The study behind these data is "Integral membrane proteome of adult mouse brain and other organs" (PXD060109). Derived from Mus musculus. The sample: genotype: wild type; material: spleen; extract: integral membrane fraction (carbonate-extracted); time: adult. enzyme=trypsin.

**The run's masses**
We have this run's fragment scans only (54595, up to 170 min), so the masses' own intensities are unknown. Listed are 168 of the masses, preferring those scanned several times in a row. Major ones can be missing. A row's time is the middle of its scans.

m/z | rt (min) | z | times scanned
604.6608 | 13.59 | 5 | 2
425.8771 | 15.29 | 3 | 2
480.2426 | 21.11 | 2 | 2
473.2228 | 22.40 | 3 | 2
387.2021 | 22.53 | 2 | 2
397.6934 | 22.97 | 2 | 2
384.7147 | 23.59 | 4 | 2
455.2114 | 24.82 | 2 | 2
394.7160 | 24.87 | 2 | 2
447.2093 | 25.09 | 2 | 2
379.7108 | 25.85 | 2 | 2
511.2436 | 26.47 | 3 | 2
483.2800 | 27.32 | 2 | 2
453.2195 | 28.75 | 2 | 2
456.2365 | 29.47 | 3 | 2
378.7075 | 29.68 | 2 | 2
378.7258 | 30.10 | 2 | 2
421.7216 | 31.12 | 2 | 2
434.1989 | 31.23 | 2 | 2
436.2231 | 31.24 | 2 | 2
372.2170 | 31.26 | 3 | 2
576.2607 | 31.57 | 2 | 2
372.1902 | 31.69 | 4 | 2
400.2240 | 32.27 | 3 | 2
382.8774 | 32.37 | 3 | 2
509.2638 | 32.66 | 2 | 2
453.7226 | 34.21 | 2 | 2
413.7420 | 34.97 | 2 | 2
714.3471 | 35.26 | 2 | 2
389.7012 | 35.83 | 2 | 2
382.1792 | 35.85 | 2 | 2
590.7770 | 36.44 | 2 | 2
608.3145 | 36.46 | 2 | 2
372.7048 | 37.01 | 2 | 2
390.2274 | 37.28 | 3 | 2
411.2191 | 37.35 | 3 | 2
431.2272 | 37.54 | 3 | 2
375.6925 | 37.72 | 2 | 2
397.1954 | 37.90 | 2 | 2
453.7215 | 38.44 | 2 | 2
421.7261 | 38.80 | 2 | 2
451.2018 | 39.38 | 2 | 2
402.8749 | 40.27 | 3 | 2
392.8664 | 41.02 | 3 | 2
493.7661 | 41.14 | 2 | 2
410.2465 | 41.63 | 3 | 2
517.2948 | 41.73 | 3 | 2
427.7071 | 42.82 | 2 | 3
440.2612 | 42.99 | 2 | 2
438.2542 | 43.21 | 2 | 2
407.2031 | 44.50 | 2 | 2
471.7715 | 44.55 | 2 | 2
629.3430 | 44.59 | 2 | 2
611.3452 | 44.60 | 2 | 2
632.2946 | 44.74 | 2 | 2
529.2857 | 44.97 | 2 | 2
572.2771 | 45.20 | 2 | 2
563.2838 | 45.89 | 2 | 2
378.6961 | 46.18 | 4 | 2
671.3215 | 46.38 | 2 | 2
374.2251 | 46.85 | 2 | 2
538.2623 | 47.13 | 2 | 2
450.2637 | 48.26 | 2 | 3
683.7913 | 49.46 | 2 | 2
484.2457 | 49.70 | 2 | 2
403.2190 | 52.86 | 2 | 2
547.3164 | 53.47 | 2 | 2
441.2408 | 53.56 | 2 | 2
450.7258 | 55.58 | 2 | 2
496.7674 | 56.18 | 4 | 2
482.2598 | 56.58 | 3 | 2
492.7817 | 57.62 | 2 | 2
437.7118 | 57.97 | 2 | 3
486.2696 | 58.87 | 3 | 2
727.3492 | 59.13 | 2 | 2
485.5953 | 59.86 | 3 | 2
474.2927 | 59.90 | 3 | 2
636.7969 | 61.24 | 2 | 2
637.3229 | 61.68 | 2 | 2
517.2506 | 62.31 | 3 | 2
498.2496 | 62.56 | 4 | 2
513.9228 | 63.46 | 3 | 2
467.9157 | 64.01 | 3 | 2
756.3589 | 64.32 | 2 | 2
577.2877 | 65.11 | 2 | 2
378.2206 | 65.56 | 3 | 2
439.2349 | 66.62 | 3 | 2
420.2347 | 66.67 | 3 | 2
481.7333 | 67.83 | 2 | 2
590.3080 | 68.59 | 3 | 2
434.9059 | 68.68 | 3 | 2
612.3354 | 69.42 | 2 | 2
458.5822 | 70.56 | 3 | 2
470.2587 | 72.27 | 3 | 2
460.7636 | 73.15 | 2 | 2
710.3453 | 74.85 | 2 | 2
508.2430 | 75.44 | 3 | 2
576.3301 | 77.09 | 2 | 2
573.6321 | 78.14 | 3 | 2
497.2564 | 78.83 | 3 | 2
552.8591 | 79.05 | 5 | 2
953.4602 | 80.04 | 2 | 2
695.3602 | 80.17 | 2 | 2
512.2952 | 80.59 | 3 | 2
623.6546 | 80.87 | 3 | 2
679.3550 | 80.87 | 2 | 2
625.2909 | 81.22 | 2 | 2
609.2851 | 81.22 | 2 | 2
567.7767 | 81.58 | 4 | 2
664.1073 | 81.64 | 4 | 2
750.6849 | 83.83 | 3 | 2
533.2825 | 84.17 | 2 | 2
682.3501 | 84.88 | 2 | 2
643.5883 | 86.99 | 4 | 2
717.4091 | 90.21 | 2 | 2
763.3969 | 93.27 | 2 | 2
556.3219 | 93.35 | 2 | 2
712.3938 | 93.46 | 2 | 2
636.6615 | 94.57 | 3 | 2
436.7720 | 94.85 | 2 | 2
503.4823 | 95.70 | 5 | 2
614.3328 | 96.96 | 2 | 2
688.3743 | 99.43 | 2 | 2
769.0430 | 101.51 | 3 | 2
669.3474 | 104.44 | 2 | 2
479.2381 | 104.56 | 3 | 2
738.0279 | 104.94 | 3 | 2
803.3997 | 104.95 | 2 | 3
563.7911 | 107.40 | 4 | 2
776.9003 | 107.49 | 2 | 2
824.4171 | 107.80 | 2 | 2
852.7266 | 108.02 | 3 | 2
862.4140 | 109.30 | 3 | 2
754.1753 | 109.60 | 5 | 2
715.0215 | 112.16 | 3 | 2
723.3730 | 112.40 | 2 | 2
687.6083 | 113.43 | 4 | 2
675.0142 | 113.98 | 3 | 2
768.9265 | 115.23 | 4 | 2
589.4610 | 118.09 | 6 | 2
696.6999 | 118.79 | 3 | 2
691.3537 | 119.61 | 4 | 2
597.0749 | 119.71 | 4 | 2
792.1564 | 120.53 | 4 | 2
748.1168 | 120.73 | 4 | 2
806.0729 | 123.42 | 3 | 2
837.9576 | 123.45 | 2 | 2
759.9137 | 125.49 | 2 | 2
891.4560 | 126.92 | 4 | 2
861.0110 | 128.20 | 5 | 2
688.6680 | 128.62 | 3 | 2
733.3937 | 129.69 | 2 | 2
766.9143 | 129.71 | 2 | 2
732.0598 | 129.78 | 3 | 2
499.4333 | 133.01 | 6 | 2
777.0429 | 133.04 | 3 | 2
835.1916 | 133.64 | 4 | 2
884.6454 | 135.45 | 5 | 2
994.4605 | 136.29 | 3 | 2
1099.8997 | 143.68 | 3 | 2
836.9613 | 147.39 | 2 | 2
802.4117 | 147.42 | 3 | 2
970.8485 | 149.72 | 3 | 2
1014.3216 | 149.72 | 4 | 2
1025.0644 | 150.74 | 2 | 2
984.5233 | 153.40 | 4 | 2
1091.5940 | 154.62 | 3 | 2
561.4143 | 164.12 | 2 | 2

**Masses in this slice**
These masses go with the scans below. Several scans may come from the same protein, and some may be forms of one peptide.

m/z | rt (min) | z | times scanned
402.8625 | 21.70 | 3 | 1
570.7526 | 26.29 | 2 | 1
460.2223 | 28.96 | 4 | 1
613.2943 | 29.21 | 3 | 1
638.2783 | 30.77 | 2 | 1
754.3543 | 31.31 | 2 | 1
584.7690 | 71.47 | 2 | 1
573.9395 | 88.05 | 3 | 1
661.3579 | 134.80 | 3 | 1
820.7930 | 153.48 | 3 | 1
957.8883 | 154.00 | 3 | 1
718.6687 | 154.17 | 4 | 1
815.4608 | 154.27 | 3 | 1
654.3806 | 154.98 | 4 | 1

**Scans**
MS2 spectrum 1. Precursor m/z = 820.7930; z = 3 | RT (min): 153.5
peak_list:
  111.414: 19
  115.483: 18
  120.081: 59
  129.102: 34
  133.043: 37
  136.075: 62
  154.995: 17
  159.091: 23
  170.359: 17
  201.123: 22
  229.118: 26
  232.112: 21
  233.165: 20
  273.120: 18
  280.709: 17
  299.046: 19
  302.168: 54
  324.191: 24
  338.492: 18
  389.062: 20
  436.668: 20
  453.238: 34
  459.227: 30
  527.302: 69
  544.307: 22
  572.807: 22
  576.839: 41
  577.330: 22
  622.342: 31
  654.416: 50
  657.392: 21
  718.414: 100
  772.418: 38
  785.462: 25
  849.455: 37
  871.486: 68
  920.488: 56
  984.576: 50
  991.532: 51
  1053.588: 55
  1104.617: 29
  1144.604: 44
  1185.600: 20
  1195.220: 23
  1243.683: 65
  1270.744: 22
Peak labels: y6 718.414, y7 +M 849.455, y8 +A 920.488, y9 +A 991.532, y10 +L 1104.617, b5 544.307, b6 +L 657.392, b7 +D 772.418, b8 +V 871.486, b9 +I 984.576, b10 +C[+57.0215] 1144.604, b11 +V 1243.683, y1-H2O 129.102, y6-CH4SO 654.416, y7-CH4SO 785.462, int(LD-CO) 201.123, int(LD) 229.118, int(PM[+15.9949]TI) 459.227, imm. C(cam) 133.043, imm. Y 136.075
Ranked matches:
1. LPYVALDVIC[+57.0215]VLLAAMPM[+15.9949]TILK, confident
From: a variant or close relative of Phospholipid phosphatase 1 (Plpp1, Q61469)

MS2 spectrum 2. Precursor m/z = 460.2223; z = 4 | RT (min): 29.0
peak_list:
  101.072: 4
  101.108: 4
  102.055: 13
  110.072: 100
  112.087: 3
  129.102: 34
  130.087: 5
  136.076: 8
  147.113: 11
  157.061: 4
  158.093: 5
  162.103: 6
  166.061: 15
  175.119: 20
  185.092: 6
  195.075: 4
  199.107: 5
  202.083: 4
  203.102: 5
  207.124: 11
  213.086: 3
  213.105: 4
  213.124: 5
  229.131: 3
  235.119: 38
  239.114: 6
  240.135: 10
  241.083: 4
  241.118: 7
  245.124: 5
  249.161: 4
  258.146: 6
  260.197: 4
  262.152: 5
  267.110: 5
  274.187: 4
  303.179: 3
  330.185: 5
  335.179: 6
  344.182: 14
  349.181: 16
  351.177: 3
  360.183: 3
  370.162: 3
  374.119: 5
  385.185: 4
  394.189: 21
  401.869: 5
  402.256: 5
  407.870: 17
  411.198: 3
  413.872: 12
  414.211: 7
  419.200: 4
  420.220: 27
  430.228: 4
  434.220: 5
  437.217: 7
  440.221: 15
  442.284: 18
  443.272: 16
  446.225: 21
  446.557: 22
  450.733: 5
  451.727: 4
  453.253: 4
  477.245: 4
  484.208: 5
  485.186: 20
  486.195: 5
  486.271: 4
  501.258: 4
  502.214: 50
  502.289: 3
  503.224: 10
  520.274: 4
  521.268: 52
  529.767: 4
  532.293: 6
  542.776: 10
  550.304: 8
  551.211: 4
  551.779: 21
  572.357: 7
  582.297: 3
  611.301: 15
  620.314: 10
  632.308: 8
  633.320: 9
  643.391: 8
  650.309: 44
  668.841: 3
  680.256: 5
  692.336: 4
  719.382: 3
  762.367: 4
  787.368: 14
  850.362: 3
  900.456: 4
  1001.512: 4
Peak labels: y1 +R 175.119, y2 +S 262.152, y3 +S 349.181, y4 +A 420.220, y5 +T 521.268, y6 +E 650.309, y7 +H 787.368, y7++ 394.189, y8 +L 900.456, y8++ 450.733, y9 +T 1001.512, y9++ 501.258, y10++ +T 551.779, y11++ +H 620.314, y11+++ 413.872, y12++ +P 668.841, y12+++ 446.225, b2 +KE 258.146, b4 +ED 502.214, b9+++ 351.177, y1-NH3 158.093, y2-NH3 245.124, y6-H2O 632.308, y7-H2O++ 385.185, y10-H2O++ 542.776, y11-H2O++ 611.301, b2-H2O 240.135, b2-NH3 241.118, b3-NH3 370.162, b3-H2O++ 185.092, b4-H2O 484.208, b4-NH3 485.186, a1 101.108, int(TT) 203.102, int(PH-CO) 207.124, int(DP) 213.086, int(PH) 235.119, int(HT) 239.114, int(HE) 267.110, int(EED) 374.119, int(PHTT) 437.217, int(PHTTL) 550.304, imm. E 102.055, imm. H 110.072, imm. R-NH3 112.087, y12+++ isotope 446.557
Ranked matches:
1. KEEDPHTTLHETASSR, confident
From: Phospholipid phosphatase 1 (Plpp1, Q61469)

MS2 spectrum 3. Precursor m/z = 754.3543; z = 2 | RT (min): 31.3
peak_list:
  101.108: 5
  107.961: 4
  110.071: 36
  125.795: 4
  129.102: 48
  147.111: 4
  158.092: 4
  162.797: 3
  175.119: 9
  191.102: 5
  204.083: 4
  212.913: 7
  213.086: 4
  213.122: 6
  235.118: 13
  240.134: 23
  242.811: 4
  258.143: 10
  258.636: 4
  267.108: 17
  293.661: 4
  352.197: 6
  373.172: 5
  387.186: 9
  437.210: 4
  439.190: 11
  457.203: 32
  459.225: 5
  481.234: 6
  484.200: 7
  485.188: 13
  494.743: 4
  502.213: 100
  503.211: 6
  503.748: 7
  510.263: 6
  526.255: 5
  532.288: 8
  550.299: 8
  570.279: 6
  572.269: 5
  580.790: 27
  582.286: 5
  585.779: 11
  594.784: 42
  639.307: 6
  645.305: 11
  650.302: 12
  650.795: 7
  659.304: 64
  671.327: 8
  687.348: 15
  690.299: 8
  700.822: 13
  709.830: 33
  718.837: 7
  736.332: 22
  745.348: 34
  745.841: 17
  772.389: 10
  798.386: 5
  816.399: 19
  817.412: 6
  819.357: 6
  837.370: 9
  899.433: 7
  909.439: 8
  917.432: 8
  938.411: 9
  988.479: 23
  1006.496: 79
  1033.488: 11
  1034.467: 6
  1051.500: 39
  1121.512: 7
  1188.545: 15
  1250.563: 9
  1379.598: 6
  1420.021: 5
Compared with scan 2, the neutral mass is about 330.17 Da lighter. The peaks in common include that scan's b2 and b4. Shifted by that mass, divided by the ion's charge: scan 2's y5 to 191.102 (y2 here), y7 to 457.203 (y4 here), y8 to 570.279 (y5 here), y12++ to 503.748 (y9++ here).
Peak labels: y2 +TA 191.102, y4 +HE 457.203, y5 +L 570.279, y6 +T 671.327, y7 +T 772.389, y8 +H 909.439, y9 +P 1006.496, y9++ 503.748, y10 +D 1121.512, y11 +E 1250.563, y12 +E 1379.598, y12++ 690.299, b2 +KE 258.143, b3 +E 387.186, b4 +D 502.213, b6 +PH 736.332, b7 +T 837.370, b8 +T 938.411, b9 +L 1051.500, b9++ 526.255, b10 +H 1188.545, b10++ 594.784, b11++ +E 659.304, b12++ +T 709.830, y4-H2O 439.190, y9-H2O 988.479, y9-H2O++ 494.743, b2-H2O 240.134, b4-H2O 484.200, b4-NH3 485.188, b7-H2O 819.357, b9-H2O 1033.488, b9-NH3 1034.467, b10-H2O++ 585.779, b11-H2O++ 650.302, b11-NH3++ 650.795, b12-H2O++ 700.822, a1 101.108, precursor-H2O++ 745.348, precursor-NH3++ 745.841, int(DP) 213.086, int(PH) 235.118, int(HE) 267.108, int(TLH) 352.197, int(PHTT) 437.210, int(PHTTL) 550.299, imm. H 110.071
Ranked matches:
1. KEEDPHTTLHETA, confident
From: Phospholipid phosphatase 1 (Plpp1, Q61469)

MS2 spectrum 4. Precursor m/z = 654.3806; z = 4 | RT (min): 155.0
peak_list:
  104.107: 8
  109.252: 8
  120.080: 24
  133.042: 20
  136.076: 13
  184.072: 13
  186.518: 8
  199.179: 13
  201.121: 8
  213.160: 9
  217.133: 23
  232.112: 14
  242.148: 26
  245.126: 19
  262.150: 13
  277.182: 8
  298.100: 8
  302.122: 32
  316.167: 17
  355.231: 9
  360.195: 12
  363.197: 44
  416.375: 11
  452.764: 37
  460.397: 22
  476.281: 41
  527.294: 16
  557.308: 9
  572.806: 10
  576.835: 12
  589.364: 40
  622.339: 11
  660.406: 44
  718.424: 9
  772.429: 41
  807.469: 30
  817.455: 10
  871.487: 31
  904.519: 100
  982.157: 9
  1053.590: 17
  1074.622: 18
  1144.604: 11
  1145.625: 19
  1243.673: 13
Peak labels: y2 +SR 262.150, y3 +T 363.197, y4 +L 476.281, y5 +I 589.364, y6 +A 660.406, y7 +F 807.469, y8 +P 904.519, y8++ 452.764, y10 +GL 1074.622, b8 871.487, b10 +IC[+57.0215] 1144.604, b11 +V 1243.673, y2-NH3 245.126, int(VI) 213.160, int(LAG) 242.148, int(PFA) 316.167, int(LLAG) 355.231, imm. F 120.080, imm. C(cam) 133.042, imm. Y 136.076
Ranked matches:
1. LPYVALDVIC[+57.0215]VLLAGLPFAILTSR, confident
From: Phospholipid phosphatase 1 (Plpp1, Q61469)

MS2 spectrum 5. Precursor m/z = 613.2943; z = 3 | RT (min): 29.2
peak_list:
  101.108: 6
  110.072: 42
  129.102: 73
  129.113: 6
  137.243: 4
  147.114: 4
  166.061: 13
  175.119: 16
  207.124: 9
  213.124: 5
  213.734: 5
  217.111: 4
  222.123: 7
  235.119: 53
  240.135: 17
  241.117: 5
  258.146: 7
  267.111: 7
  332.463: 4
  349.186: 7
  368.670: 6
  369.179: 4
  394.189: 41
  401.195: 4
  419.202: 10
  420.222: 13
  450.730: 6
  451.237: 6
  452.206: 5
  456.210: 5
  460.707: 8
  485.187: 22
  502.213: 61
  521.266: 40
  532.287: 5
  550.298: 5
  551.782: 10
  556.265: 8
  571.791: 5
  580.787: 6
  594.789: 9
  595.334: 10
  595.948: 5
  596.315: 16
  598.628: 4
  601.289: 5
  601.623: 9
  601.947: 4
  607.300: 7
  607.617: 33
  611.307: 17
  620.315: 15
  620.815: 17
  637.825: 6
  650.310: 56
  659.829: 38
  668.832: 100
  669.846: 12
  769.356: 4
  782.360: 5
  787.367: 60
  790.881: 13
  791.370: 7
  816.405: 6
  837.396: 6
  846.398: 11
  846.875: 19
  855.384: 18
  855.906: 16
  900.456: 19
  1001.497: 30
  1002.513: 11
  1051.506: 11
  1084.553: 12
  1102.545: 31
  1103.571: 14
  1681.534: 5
The same neutral mass as scan 2, in a different charge state and at about the same time. Shared peaks include that scan's y7, y7++, y8, y8++, y9, y10++, y11++ and y12++.
Peak labels: y1 +R 175.119, y3 +SS 349.186, y4 +A 420.222, y5 +T 521.266, y6 +E 650.310, y7 +H 787.367, y7++ 394.189, y8 +L 900.456, y8++ 450.730, y9 +T 1001.497, y10 +T 1102.545, y10++ 551.782, y11++ +H 620.315, y12++ +P 668.832, y14++ +ED 790.881, y15++ +E 855.384, b2 +KE 258.146, b4 +ED 502.213, b6++ +PH 368.670, b9 +TTL 1051.506, b10++ +H 594.789, y7-H2O 769.356, y10-H2O 1084.553, y11-H2O++ 611.307, y12-H2O++ 659.829, y14-NH3++ 782.360, y15-H2O++ 846.398, y15-NH3++ 846.875, b2-H2O 240.135, b2-NH3 241.117, b3-H2O 369.179, b4-NH3 485.187, b8-H2O++ 460.707, a1 101.108, precursor-H2O+++ 607.300, precursor-NH3+++ 607.617, int(PH-CO) 207.124, int(PH) 235.119, int(HE) 267.111, int(PHTTL) 550.298, imm. H 110.072, imm. R 129.113, y11++ isotope 620.815
Ranked matches:
1. KEEDPHTTLHETASSR, confident
From: Phospholipid phosphatase 1 (Plpp1, Q61469)

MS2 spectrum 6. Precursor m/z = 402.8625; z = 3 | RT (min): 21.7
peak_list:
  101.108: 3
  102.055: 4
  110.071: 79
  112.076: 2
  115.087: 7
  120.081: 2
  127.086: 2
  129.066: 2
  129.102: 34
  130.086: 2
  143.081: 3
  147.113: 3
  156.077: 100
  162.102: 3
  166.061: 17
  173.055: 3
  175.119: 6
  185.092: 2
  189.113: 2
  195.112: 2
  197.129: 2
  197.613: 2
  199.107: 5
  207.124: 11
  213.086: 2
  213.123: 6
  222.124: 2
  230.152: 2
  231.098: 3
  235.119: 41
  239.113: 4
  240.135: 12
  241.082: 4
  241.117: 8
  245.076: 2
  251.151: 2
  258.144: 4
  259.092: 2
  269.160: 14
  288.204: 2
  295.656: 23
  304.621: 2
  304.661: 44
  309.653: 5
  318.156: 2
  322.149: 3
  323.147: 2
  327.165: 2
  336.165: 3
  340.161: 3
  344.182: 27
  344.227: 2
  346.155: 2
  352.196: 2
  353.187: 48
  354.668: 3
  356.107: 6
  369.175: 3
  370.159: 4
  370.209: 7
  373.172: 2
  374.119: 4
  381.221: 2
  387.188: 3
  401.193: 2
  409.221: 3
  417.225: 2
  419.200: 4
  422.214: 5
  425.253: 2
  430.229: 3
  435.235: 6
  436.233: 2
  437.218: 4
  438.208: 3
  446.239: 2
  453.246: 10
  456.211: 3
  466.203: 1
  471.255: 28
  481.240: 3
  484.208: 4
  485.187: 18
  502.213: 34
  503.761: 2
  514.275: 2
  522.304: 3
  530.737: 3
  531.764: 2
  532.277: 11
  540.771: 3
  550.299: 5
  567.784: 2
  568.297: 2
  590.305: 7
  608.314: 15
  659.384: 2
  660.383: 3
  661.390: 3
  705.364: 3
Against scan 3, the neutral mass is about 301.13 Da lighter. The peaks in common include scan 3's b2, b3 and b4. Shifted by that mass, divided by the ion's charge: scan 3's y4 to 156.077 (y1 here), y7 to 471.255 (y4 here), y8 to 608.314 (y5 here), y9 to 705.364 (y6 here), y9++ to 353.187 (y6++ here).
Peak labels: y1 +H 156.077, y2 +L 269.160, y3 +T 370.209, y4 +T 471.255, y5 +H 608.314, y5++ 304.661, y6 +P 705.364, y6++ 353.187, b2 +KE 258.144, b3 +E 387.188, b4 +D 502.213, y2-H2O 251.151, y3-H2O 352.196, y4-H2O 453.246, y5-H2O 590.305, y5-H2O++ 295.656, y6-H2O++ 344.182, y9-H2O++ 530.737, b2-H2O 240.135, b2-NH3 241.117, b3-H2O 369.175, b3-NH3 370.159, b3-H2O++ 185.092, b4-NH3 485.187, a1 101.108, a2 230.152, int(PH-CO) 207.124, int(DP) 213.086, int(EE-CO) 231.098, int(PH) 235.119, int(HT) 239.113, int(EE-H2O) 241.082, int(ED) 245.076, int(EE) 259.092, int(PHT-H2O) 318.156, int(HTT-H2O) 322.149, int(PHT) 336.165, int(HTT) 340.161, int(EED-H2O) 356.107, int(EED) 374.119, int(PHTTL) 550.299, imm. E 102.055, imm. H 110.071
Ranked matches:
1. KEEDPHTTLH, confident
From: Phospholipid phosphatase 1 (Plpp1, Q61469)

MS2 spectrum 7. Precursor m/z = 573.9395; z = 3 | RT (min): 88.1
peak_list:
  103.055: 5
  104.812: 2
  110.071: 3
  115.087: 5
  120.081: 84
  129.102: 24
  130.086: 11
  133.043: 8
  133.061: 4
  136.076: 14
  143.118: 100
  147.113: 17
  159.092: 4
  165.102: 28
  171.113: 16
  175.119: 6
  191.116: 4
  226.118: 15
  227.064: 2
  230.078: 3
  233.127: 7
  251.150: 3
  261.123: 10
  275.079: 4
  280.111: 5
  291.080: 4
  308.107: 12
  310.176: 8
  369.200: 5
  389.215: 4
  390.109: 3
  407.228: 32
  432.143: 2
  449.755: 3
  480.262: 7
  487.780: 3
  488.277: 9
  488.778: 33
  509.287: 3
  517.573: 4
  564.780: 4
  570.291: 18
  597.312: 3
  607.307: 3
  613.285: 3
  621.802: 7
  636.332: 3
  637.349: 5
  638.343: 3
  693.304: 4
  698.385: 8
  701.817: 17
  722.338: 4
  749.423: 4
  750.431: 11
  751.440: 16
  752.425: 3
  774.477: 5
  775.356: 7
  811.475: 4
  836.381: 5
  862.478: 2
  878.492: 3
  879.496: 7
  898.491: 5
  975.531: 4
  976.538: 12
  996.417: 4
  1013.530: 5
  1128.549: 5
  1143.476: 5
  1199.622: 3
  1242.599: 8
Peak labels: y1 +K 147.113, y2 +Y 310.176, y3 +P 407.228, y4 +Y 570.291, y5 +K 698.385, y6 +I 811.475, y7++ +S 449.755, y8 +D 1013.530, y9 +D 1128.549, y9++ 564.780, y10 +N 1242.599, y10++ 621.802, y11++ +C[+57.0215] 701.817, y12++ +F 775.356, b2 +GI 171.113, y1-H2O 129.102, y1-NH3 130.086, y3-H2O 389.215, y10-NH3++ 613.285, y11-NH3++ 693.304, a2 143.118, int(ND) 230.078, int(YP-CO) 233.127, int(YP) 261.123, int(C[+57.0215]N) 275.079, int(FC[+57.0215]-CO) 280.111, int(FC[+57.0215]) 308.107, int(C[+57.0215]ND) 390.109, imm. F 120.081, imm. C(cam) 133.043, imm. Y 136.076
Ranked matches:
1. GIFC[+57.0215]NDDSIKYPYK, confident
From: Phospholipid phosphatase 1 (Plpp1, Q61469)

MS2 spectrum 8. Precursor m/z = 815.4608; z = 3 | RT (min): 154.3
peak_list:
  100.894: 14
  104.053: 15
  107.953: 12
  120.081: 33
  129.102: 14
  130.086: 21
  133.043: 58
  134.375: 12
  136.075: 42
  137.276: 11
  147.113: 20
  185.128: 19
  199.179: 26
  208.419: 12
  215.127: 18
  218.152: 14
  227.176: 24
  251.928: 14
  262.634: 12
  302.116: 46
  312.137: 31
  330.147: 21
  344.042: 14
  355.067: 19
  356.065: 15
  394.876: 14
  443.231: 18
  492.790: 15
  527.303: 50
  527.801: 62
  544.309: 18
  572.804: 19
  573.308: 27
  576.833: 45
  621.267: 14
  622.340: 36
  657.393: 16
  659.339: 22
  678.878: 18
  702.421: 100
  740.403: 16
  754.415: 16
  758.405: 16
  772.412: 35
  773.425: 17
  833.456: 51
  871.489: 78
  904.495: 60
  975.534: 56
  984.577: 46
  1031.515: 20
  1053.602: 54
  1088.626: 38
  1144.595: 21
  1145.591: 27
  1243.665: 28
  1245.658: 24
Relative to scan 1, this peptide measures about 16.00 Da lighter. Shared peaks include that scan's b5, b6, b7, b8, b9, b10 and b11. Shifted by that mass: scan 1's y6 to 702.421, y7 to 833.456, y8 to 904.495, y9 to 975.534, y10 to 1088.626.
Peak labels: y1 +K 147.113, y6 702.421, y7 +M 833.456, y8 +A 904.495, y9 +A 975.534, y10 +L 1088.626, b5 544.309, b6 +L 657.393, b7 +D 772.412, b8 +V 871.489, b9 +I 984.577, b10 +C[+57.0215] 1144.595, b11 +V 1243.665, y1-H2O 129.102, y1-NH3 130.086, b7-H2O 754.415, int(AL) 185.128, int(LL-CO) 199.179, int(LL) 227.176, int(PMT-H2O) 312.137, int(PMT) 330.147, int(PMTI) 443.231, int(PYVALD) 659.339, imm. M 104.053, imm. C(cam) 133.043, imm. Y 136.075, b10 isotope 1145.591
Ranked matches:
1. LPYVALDVIC[+57.0215]VLLAAMPMTILK, confident
From: a variant or close relative of Phospholipid phosphatase 1 (Plpp1, Q61469)

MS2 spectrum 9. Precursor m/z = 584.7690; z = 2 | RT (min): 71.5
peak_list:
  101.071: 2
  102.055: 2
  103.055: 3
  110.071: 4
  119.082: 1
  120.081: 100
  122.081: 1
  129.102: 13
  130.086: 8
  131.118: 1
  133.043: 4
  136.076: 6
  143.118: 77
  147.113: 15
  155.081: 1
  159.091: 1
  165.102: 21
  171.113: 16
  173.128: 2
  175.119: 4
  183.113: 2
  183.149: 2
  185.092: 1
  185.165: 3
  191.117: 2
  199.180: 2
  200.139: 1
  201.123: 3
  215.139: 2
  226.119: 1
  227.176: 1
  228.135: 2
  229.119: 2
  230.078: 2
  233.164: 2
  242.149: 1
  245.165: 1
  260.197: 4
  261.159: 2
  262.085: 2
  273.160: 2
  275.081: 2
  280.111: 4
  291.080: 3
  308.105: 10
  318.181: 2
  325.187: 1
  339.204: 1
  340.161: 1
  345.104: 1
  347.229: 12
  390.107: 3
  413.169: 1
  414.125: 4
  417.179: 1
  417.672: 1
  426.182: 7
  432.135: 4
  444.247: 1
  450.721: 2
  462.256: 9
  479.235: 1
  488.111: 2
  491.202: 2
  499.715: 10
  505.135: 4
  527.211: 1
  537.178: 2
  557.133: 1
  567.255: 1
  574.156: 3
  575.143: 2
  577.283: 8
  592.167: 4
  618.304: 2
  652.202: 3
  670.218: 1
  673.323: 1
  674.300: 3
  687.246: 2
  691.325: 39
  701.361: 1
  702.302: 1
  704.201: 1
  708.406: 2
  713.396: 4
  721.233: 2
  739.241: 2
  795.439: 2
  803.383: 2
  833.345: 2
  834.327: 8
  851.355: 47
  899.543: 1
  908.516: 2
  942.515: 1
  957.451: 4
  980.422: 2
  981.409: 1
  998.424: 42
Relative to scan 7, this peptide measures about 551.27 Da lighter. The peaks in common include scan 7's b2 and y1. Shifted by that mass, divided by the ion's charge: scan 7's y6 to 260.197 (y2 here), y8 to 462.256 (y4 here), y9 to 577.283 (y5 here), y10 to 691.325 (y6 here), y11++ to 426.182 (y7++ here).
Peak labels: y1 +K 147.113, y2 +I 260.197, y3 +S 347.229, y4 +D 462.256, y5 +D 577.283, y6 +N 691.325, y7 +C[+57.0215] 851.355, y7++ 426.182, y8 +F 998.424, y8++ 499.715, b2 +GI 171.113, b3 +F 318.181, y1-H2O 129.102, y1-NH3 130.086, y4-H2O 444.247, y6-NH3 674.300, y7-H2O 833.345, y7-NH3 834.327, y7-H2O++ 417.179, y7-NH3++ 417.672, y8-H2O 980.422, y8-NH3++ 491.202, a2 143.118, int(SI-CO) 173.128, int(SI-H2O) 183.113, int(SI) 201.123, int(ND) 230.078, int(IF-CO) 233.164, int(IF) 261.159, int(C[+57.0215]N) 275.081, int(FC[+57.0215]-CO) 280.111, int(FC[+57.0215]) 308.105, int(NDD) 345.104, int(C[+57.0215]ND) 390.107, int(NDDS) 432.135, int(C[+57.0215]NDD) 505.135, int(FC[+57.0215]ND) 537.178, imm. F 120.081, imm. C(cam) 133.043
Ranked matches:
1. GIFC[+57.0215]NDDSIK, confident
From: Phospholipid phosphatase 1 (Plpp1, Q61469)

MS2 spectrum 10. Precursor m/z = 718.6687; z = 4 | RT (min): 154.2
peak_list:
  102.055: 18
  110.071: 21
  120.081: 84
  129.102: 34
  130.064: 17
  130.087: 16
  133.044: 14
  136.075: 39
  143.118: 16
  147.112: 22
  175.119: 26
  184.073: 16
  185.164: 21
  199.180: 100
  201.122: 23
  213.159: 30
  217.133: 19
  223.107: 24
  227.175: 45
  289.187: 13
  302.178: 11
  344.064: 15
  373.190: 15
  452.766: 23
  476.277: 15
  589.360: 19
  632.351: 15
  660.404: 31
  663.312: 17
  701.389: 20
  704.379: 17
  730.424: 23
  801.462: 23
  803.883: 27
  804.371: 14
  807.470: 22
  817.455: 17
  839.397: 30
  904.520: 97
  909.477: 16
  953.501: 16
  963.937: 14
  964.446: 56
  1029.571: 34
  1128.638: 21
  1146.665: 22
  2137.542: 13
Against scan 4, the neutral mass is about 257.15 Da heavier. Shared peaks include that scan's y4, y5, y6, y7, y8 and y8++. Shifted by that mass: that scan's b8 to 1128.638 (b10 here).
Peak labels: y1 +R 175.119, y4 +LTS 476.277, y5 +I 589.360, y6 +A 660.404, y7 +F 807.470, y8 +P 904.520, y8++ 452.766, b6 730.424, b7 +A 801.462, b9 +LD 1029.571, b10 +V 1128.638, b12++ +IC[+57.0215] 701.389, int(VIC[+57.0215]) 373.190, imm. F 120.081, imm. C(cam) 133.044, imm. Y 136.075
Ranked matches:
1. TRLPYVALDVIC[+57.0215]VLLAGLPFAILTSR, fairly confident
From: Phospholipid phosphatase 1 (Plpp1, Q61469)

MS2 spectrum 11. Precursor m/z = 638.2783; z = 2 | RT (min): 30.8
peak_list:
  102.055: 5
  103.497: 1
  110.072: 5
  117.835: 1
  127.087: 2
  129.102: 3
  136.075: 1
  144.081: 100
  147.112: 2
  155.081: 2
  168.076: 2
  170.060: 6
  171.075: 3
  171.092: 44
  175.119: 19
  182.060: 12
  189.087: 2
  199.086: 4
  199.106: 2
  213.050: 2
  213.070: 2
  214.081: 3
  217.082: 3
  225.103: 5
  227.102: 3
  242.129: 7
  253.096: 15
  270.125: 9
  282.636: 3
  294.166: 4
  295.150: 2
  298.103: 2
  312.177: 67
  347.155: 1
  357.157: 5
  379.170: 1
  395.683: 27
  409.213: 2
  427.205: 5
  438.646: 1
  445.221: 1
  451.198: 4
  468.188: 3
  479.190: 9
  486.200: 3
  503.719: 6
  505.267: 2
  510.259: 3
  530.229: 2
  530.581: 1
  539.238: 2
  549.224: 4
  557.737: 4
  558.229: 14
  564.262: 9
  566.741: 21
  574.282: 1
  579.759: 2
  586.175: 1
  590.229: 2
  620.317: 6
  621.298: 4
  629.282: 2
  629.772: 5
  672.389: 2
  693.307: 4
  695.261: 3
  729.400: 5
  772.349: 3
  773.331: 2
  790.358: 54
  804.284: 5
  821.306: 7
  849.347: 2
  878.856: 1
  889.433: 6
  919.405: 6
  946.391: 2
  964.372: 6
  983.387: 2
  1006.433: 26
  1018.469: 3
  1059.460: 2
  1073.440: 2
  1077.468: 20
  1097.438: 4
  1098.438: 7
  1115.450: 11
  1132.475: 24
Peak labels: nothing assigned
Ranked matches: no confident match

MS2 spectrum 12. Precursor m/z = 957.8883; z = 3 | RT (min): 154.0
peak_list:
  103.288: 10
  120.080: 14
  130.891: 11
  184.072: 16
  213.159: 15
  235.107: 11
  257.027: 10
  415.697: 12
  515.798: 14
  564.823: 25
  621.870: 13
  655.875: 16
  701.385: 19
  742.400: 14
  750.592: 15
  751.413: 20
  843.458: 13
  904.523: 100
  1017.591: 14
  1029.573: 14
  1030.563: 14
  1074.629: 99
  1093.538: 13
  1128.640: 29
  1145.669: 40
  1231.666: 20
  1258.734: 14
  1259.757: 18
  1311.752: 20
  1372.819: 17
Same neutral mass as scan 10, in a different charge state and at about the same time. Recurring here: scan 10's b9, b10, b12++ and y8.
Peak labels: y8 904.523, y10 +GL 1074.629, y11 +A 1145.669, y12 +L 1258.734, b9 1029.573, b10 +V 1128.640, b10++ 564.823, b12++ +IC[+57.0215] 701.385, b13-NH3++ 742.400, int(VI) 213.159, imm. F 120.080
Ranked matches:
1. TRLPYVALDVIC[+57.0215]VLLAGLPFAILTSR, fairly confident
From: Phospholipid phosphatase 1 (Plpp1, Q61469)

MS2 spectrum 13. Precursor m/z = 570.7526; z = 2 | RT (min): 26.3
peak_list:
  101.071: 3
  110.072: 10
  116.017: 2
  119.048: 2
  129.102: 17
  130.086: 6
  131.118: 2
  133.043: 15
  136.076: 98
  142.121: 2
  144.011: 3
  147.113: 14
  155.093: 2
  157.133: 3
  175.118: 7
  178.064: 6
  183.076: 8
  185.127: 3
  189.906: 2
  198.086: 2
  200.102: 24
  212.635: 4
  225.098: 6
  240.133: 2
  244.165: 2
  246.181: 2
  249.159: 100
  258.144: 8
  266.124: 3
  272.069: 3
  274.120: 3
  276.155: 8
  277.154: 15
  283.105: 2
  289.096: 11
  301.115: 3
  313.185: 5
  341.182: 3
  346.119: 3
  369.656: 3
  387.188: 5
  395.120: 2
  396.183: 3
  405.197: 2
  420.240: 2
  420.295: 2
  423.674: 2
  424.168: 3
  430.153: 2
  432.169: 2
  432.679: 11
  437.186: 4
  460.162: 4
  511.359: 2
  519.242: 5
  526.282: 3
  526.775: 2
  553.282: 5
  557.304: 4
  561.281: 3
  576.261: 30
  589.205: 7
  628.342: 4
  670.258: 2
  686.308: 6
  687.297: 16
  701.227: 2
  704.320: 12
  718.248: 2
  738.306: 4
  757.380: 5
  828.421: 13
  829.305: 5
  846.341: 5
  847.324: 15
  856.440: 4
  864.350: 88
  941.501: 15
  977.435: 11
Peak labels: y1 +K 147.113, y2 +E 276.155, y3 +E 405.197, y4 +N 519.242, y5 +G 576.261, y6 +Q 704.320, y7 +C[+57.0215] 864.350, y7++ 432.679, y8 +I 977.435, b2 +YI 277.154, b3 +C[+57.0215] 437.186, y1-H2O 129.102, y1-NH3 130.086, y2-H2O 258.144, y3-H2O 387.188, y6-H2O 686.308, y6-NH3 687.297, y7-H2O 846.341, y7-H2O++ 423.674, y7-NH3++ 424.168, a2 249.159, int(IC[+57.0215]) 274.120, int(GNE-H2O) 283.105, int(C[+57.0215]Q) 289.096, int(GNE) 301.115, int(C[+57.0215]QG) 346.119, int(GNEE) 430.153, int(C[+57.0215]QGN) 460.162, imm. Q 101.071, imm. C(cam) 133.043, imm. Y 136.076
Ranked matches:
1. YIC[+57.0215]QGNEEK, confident
From: Phospholipid phosphatase 1 (Plpp1, Q61469)

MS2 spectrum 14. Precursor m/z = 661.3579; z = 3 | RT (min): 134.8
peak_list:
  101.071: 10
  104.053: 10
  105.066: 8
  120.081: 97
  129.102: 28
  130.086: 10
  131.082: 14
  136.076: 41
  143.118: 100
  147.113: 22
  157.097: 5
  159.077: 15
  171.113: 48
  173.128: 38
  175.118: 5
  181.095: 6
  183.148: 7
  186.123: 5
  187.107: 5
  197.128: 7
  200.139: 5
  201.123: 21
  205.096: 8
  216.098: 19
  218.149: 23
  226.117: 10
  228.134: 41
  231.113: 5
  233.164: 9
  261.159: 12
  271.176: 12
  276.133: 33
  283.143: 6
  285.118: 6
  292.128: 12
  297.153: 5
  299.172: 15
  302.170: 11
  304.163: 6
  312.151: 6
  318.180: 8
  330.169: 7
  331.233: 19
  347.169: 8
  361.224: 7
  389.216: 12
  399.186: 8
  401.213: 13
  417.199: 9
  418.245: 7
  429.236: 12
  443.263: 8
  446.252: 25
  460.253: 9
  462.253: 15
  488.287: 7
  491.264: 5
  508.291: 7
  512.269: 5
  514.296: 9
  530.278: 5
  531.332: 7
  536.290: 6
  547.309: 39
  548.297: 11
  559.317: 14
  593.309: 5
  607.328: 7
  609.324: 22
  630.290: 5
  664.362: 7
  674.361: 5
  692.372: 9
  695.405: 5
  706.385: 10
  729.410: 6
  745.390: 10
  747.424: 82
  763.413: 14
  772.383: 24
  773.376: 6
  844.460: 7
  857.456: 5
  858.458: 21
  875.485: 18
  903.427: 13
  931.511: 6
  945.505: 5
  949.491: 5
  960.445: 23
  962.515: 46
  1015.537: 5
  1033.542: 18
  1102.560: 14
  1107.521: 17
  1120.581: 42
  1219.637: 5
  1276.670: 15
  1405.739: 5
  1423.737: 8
Peak labels: y1 +K 147.113, y2 +A 218.149, y3 +I 331.233, y5 +TD 547.309, y7 +SL 747.424, y8 +Q 875.485, y9 +S 962.515, y10 +A 1033.542, y11 +S 1120.581, y12 +V 1219.637, y13 +G 1276.670, y14 +F 1423.737, b2 +AV 171.113, b3 +G 228.134, b4 +A 299.172, b6 +FL 559.317, b7 +F 706.385, b8 +G 763.413, y1-H2O 129.102, y1-NH3 130.086, y2-NH3 201.123, y4-NH3 429.236, y5-NH3 530.278, y7-H2O 729.410, y8-NH3 858.458, y10-H2O 1015.537, y11-H2O 1102.560, y14-H2O 1405.739, b9-H2O 844.460, b10-H2O 931.511, a2 143.118, a3 200.139, a4 271.176, int(SA-CO) 131.082, int(VG) 157.097, int(SA) 159.077, int(VS) 187.107, int(FG) 205.096, int(SQ) 216.098, int(FL-CO) 233.164, int(FL) 261.159, int(GAF) 276.133, int(SLT) 302.170, int(FGV) 304.163, int(LFG) 318.180, int(GAFL) 389.216, int(SLTD) 417.199, imm. Q 101.071, imm. F 120.081
Ranked matches:
1. AVGAFLFGVSASQSLTDIAK, confident
From: Phospholipid phosphatase 1 (Plpp1, Q61469)
Probably mixed in: SIYQSSPLFGMYFSVEK, 3+, precursor 661.66. Ions: y4 462.253, y5 609.324, y6 772.383, y7 903.427, y8 960.445, y9 1107.521

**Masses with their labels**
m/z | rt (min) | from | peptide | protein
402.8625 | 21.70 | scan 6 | KEEDPHTTLH | Plpp1
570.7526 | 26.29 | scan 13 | YIC[+57.0215]QGNEEK | Plpp1
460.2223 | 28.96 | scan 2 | KEEDPHTTLHETASSR | Plpp1
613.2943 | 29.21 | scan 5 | KEEDPHTTLHETASSR | Plpp1
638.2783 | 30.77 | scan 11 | unlabelled | -
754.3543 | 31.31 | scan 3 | KEEDPHTTLHETA | Plpp1
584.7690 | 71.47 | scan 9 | GIFC[+57.0215]NDDSIK | Plpp1
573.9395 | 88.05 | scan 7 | GIFC[+57.0215]NDDSIKYPYK | Plpp1
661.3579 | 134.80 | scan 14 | AVGAFLFGVSASQSLTDIAK | Plpp1
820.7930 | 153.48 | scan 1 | LPYVALDVIC[+57.0215]VLLAAMPM[+15.9949]TILK | a variant or close relative of Plpp1
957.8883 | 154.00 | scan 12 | TRLPYVALDVIC[+57.0215]VLLAGLPFAILTSR | Plpp1
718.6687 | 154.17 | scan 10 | TRLPYVALDVIC[+57.0215]VLLAGLPFAILTSR | Plpp1
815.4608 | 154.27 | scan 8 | LPYVALDVIC[+57.0215]VLLAAMPMTILK | a variant or close relative of Plpp1
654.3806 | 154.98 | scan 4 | LPYVALDVIC[+57.0215]VLLAGLPFAILTSR | Plpp1

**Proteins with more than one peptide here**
- Scans 1, 2, 3, 4, 5, 6, 7, 8, 9, 10, 12, 13 and 14: 10 peptides of Phospholipid phosphatase 1 (Plpp1, Q61469) or of its close relatives.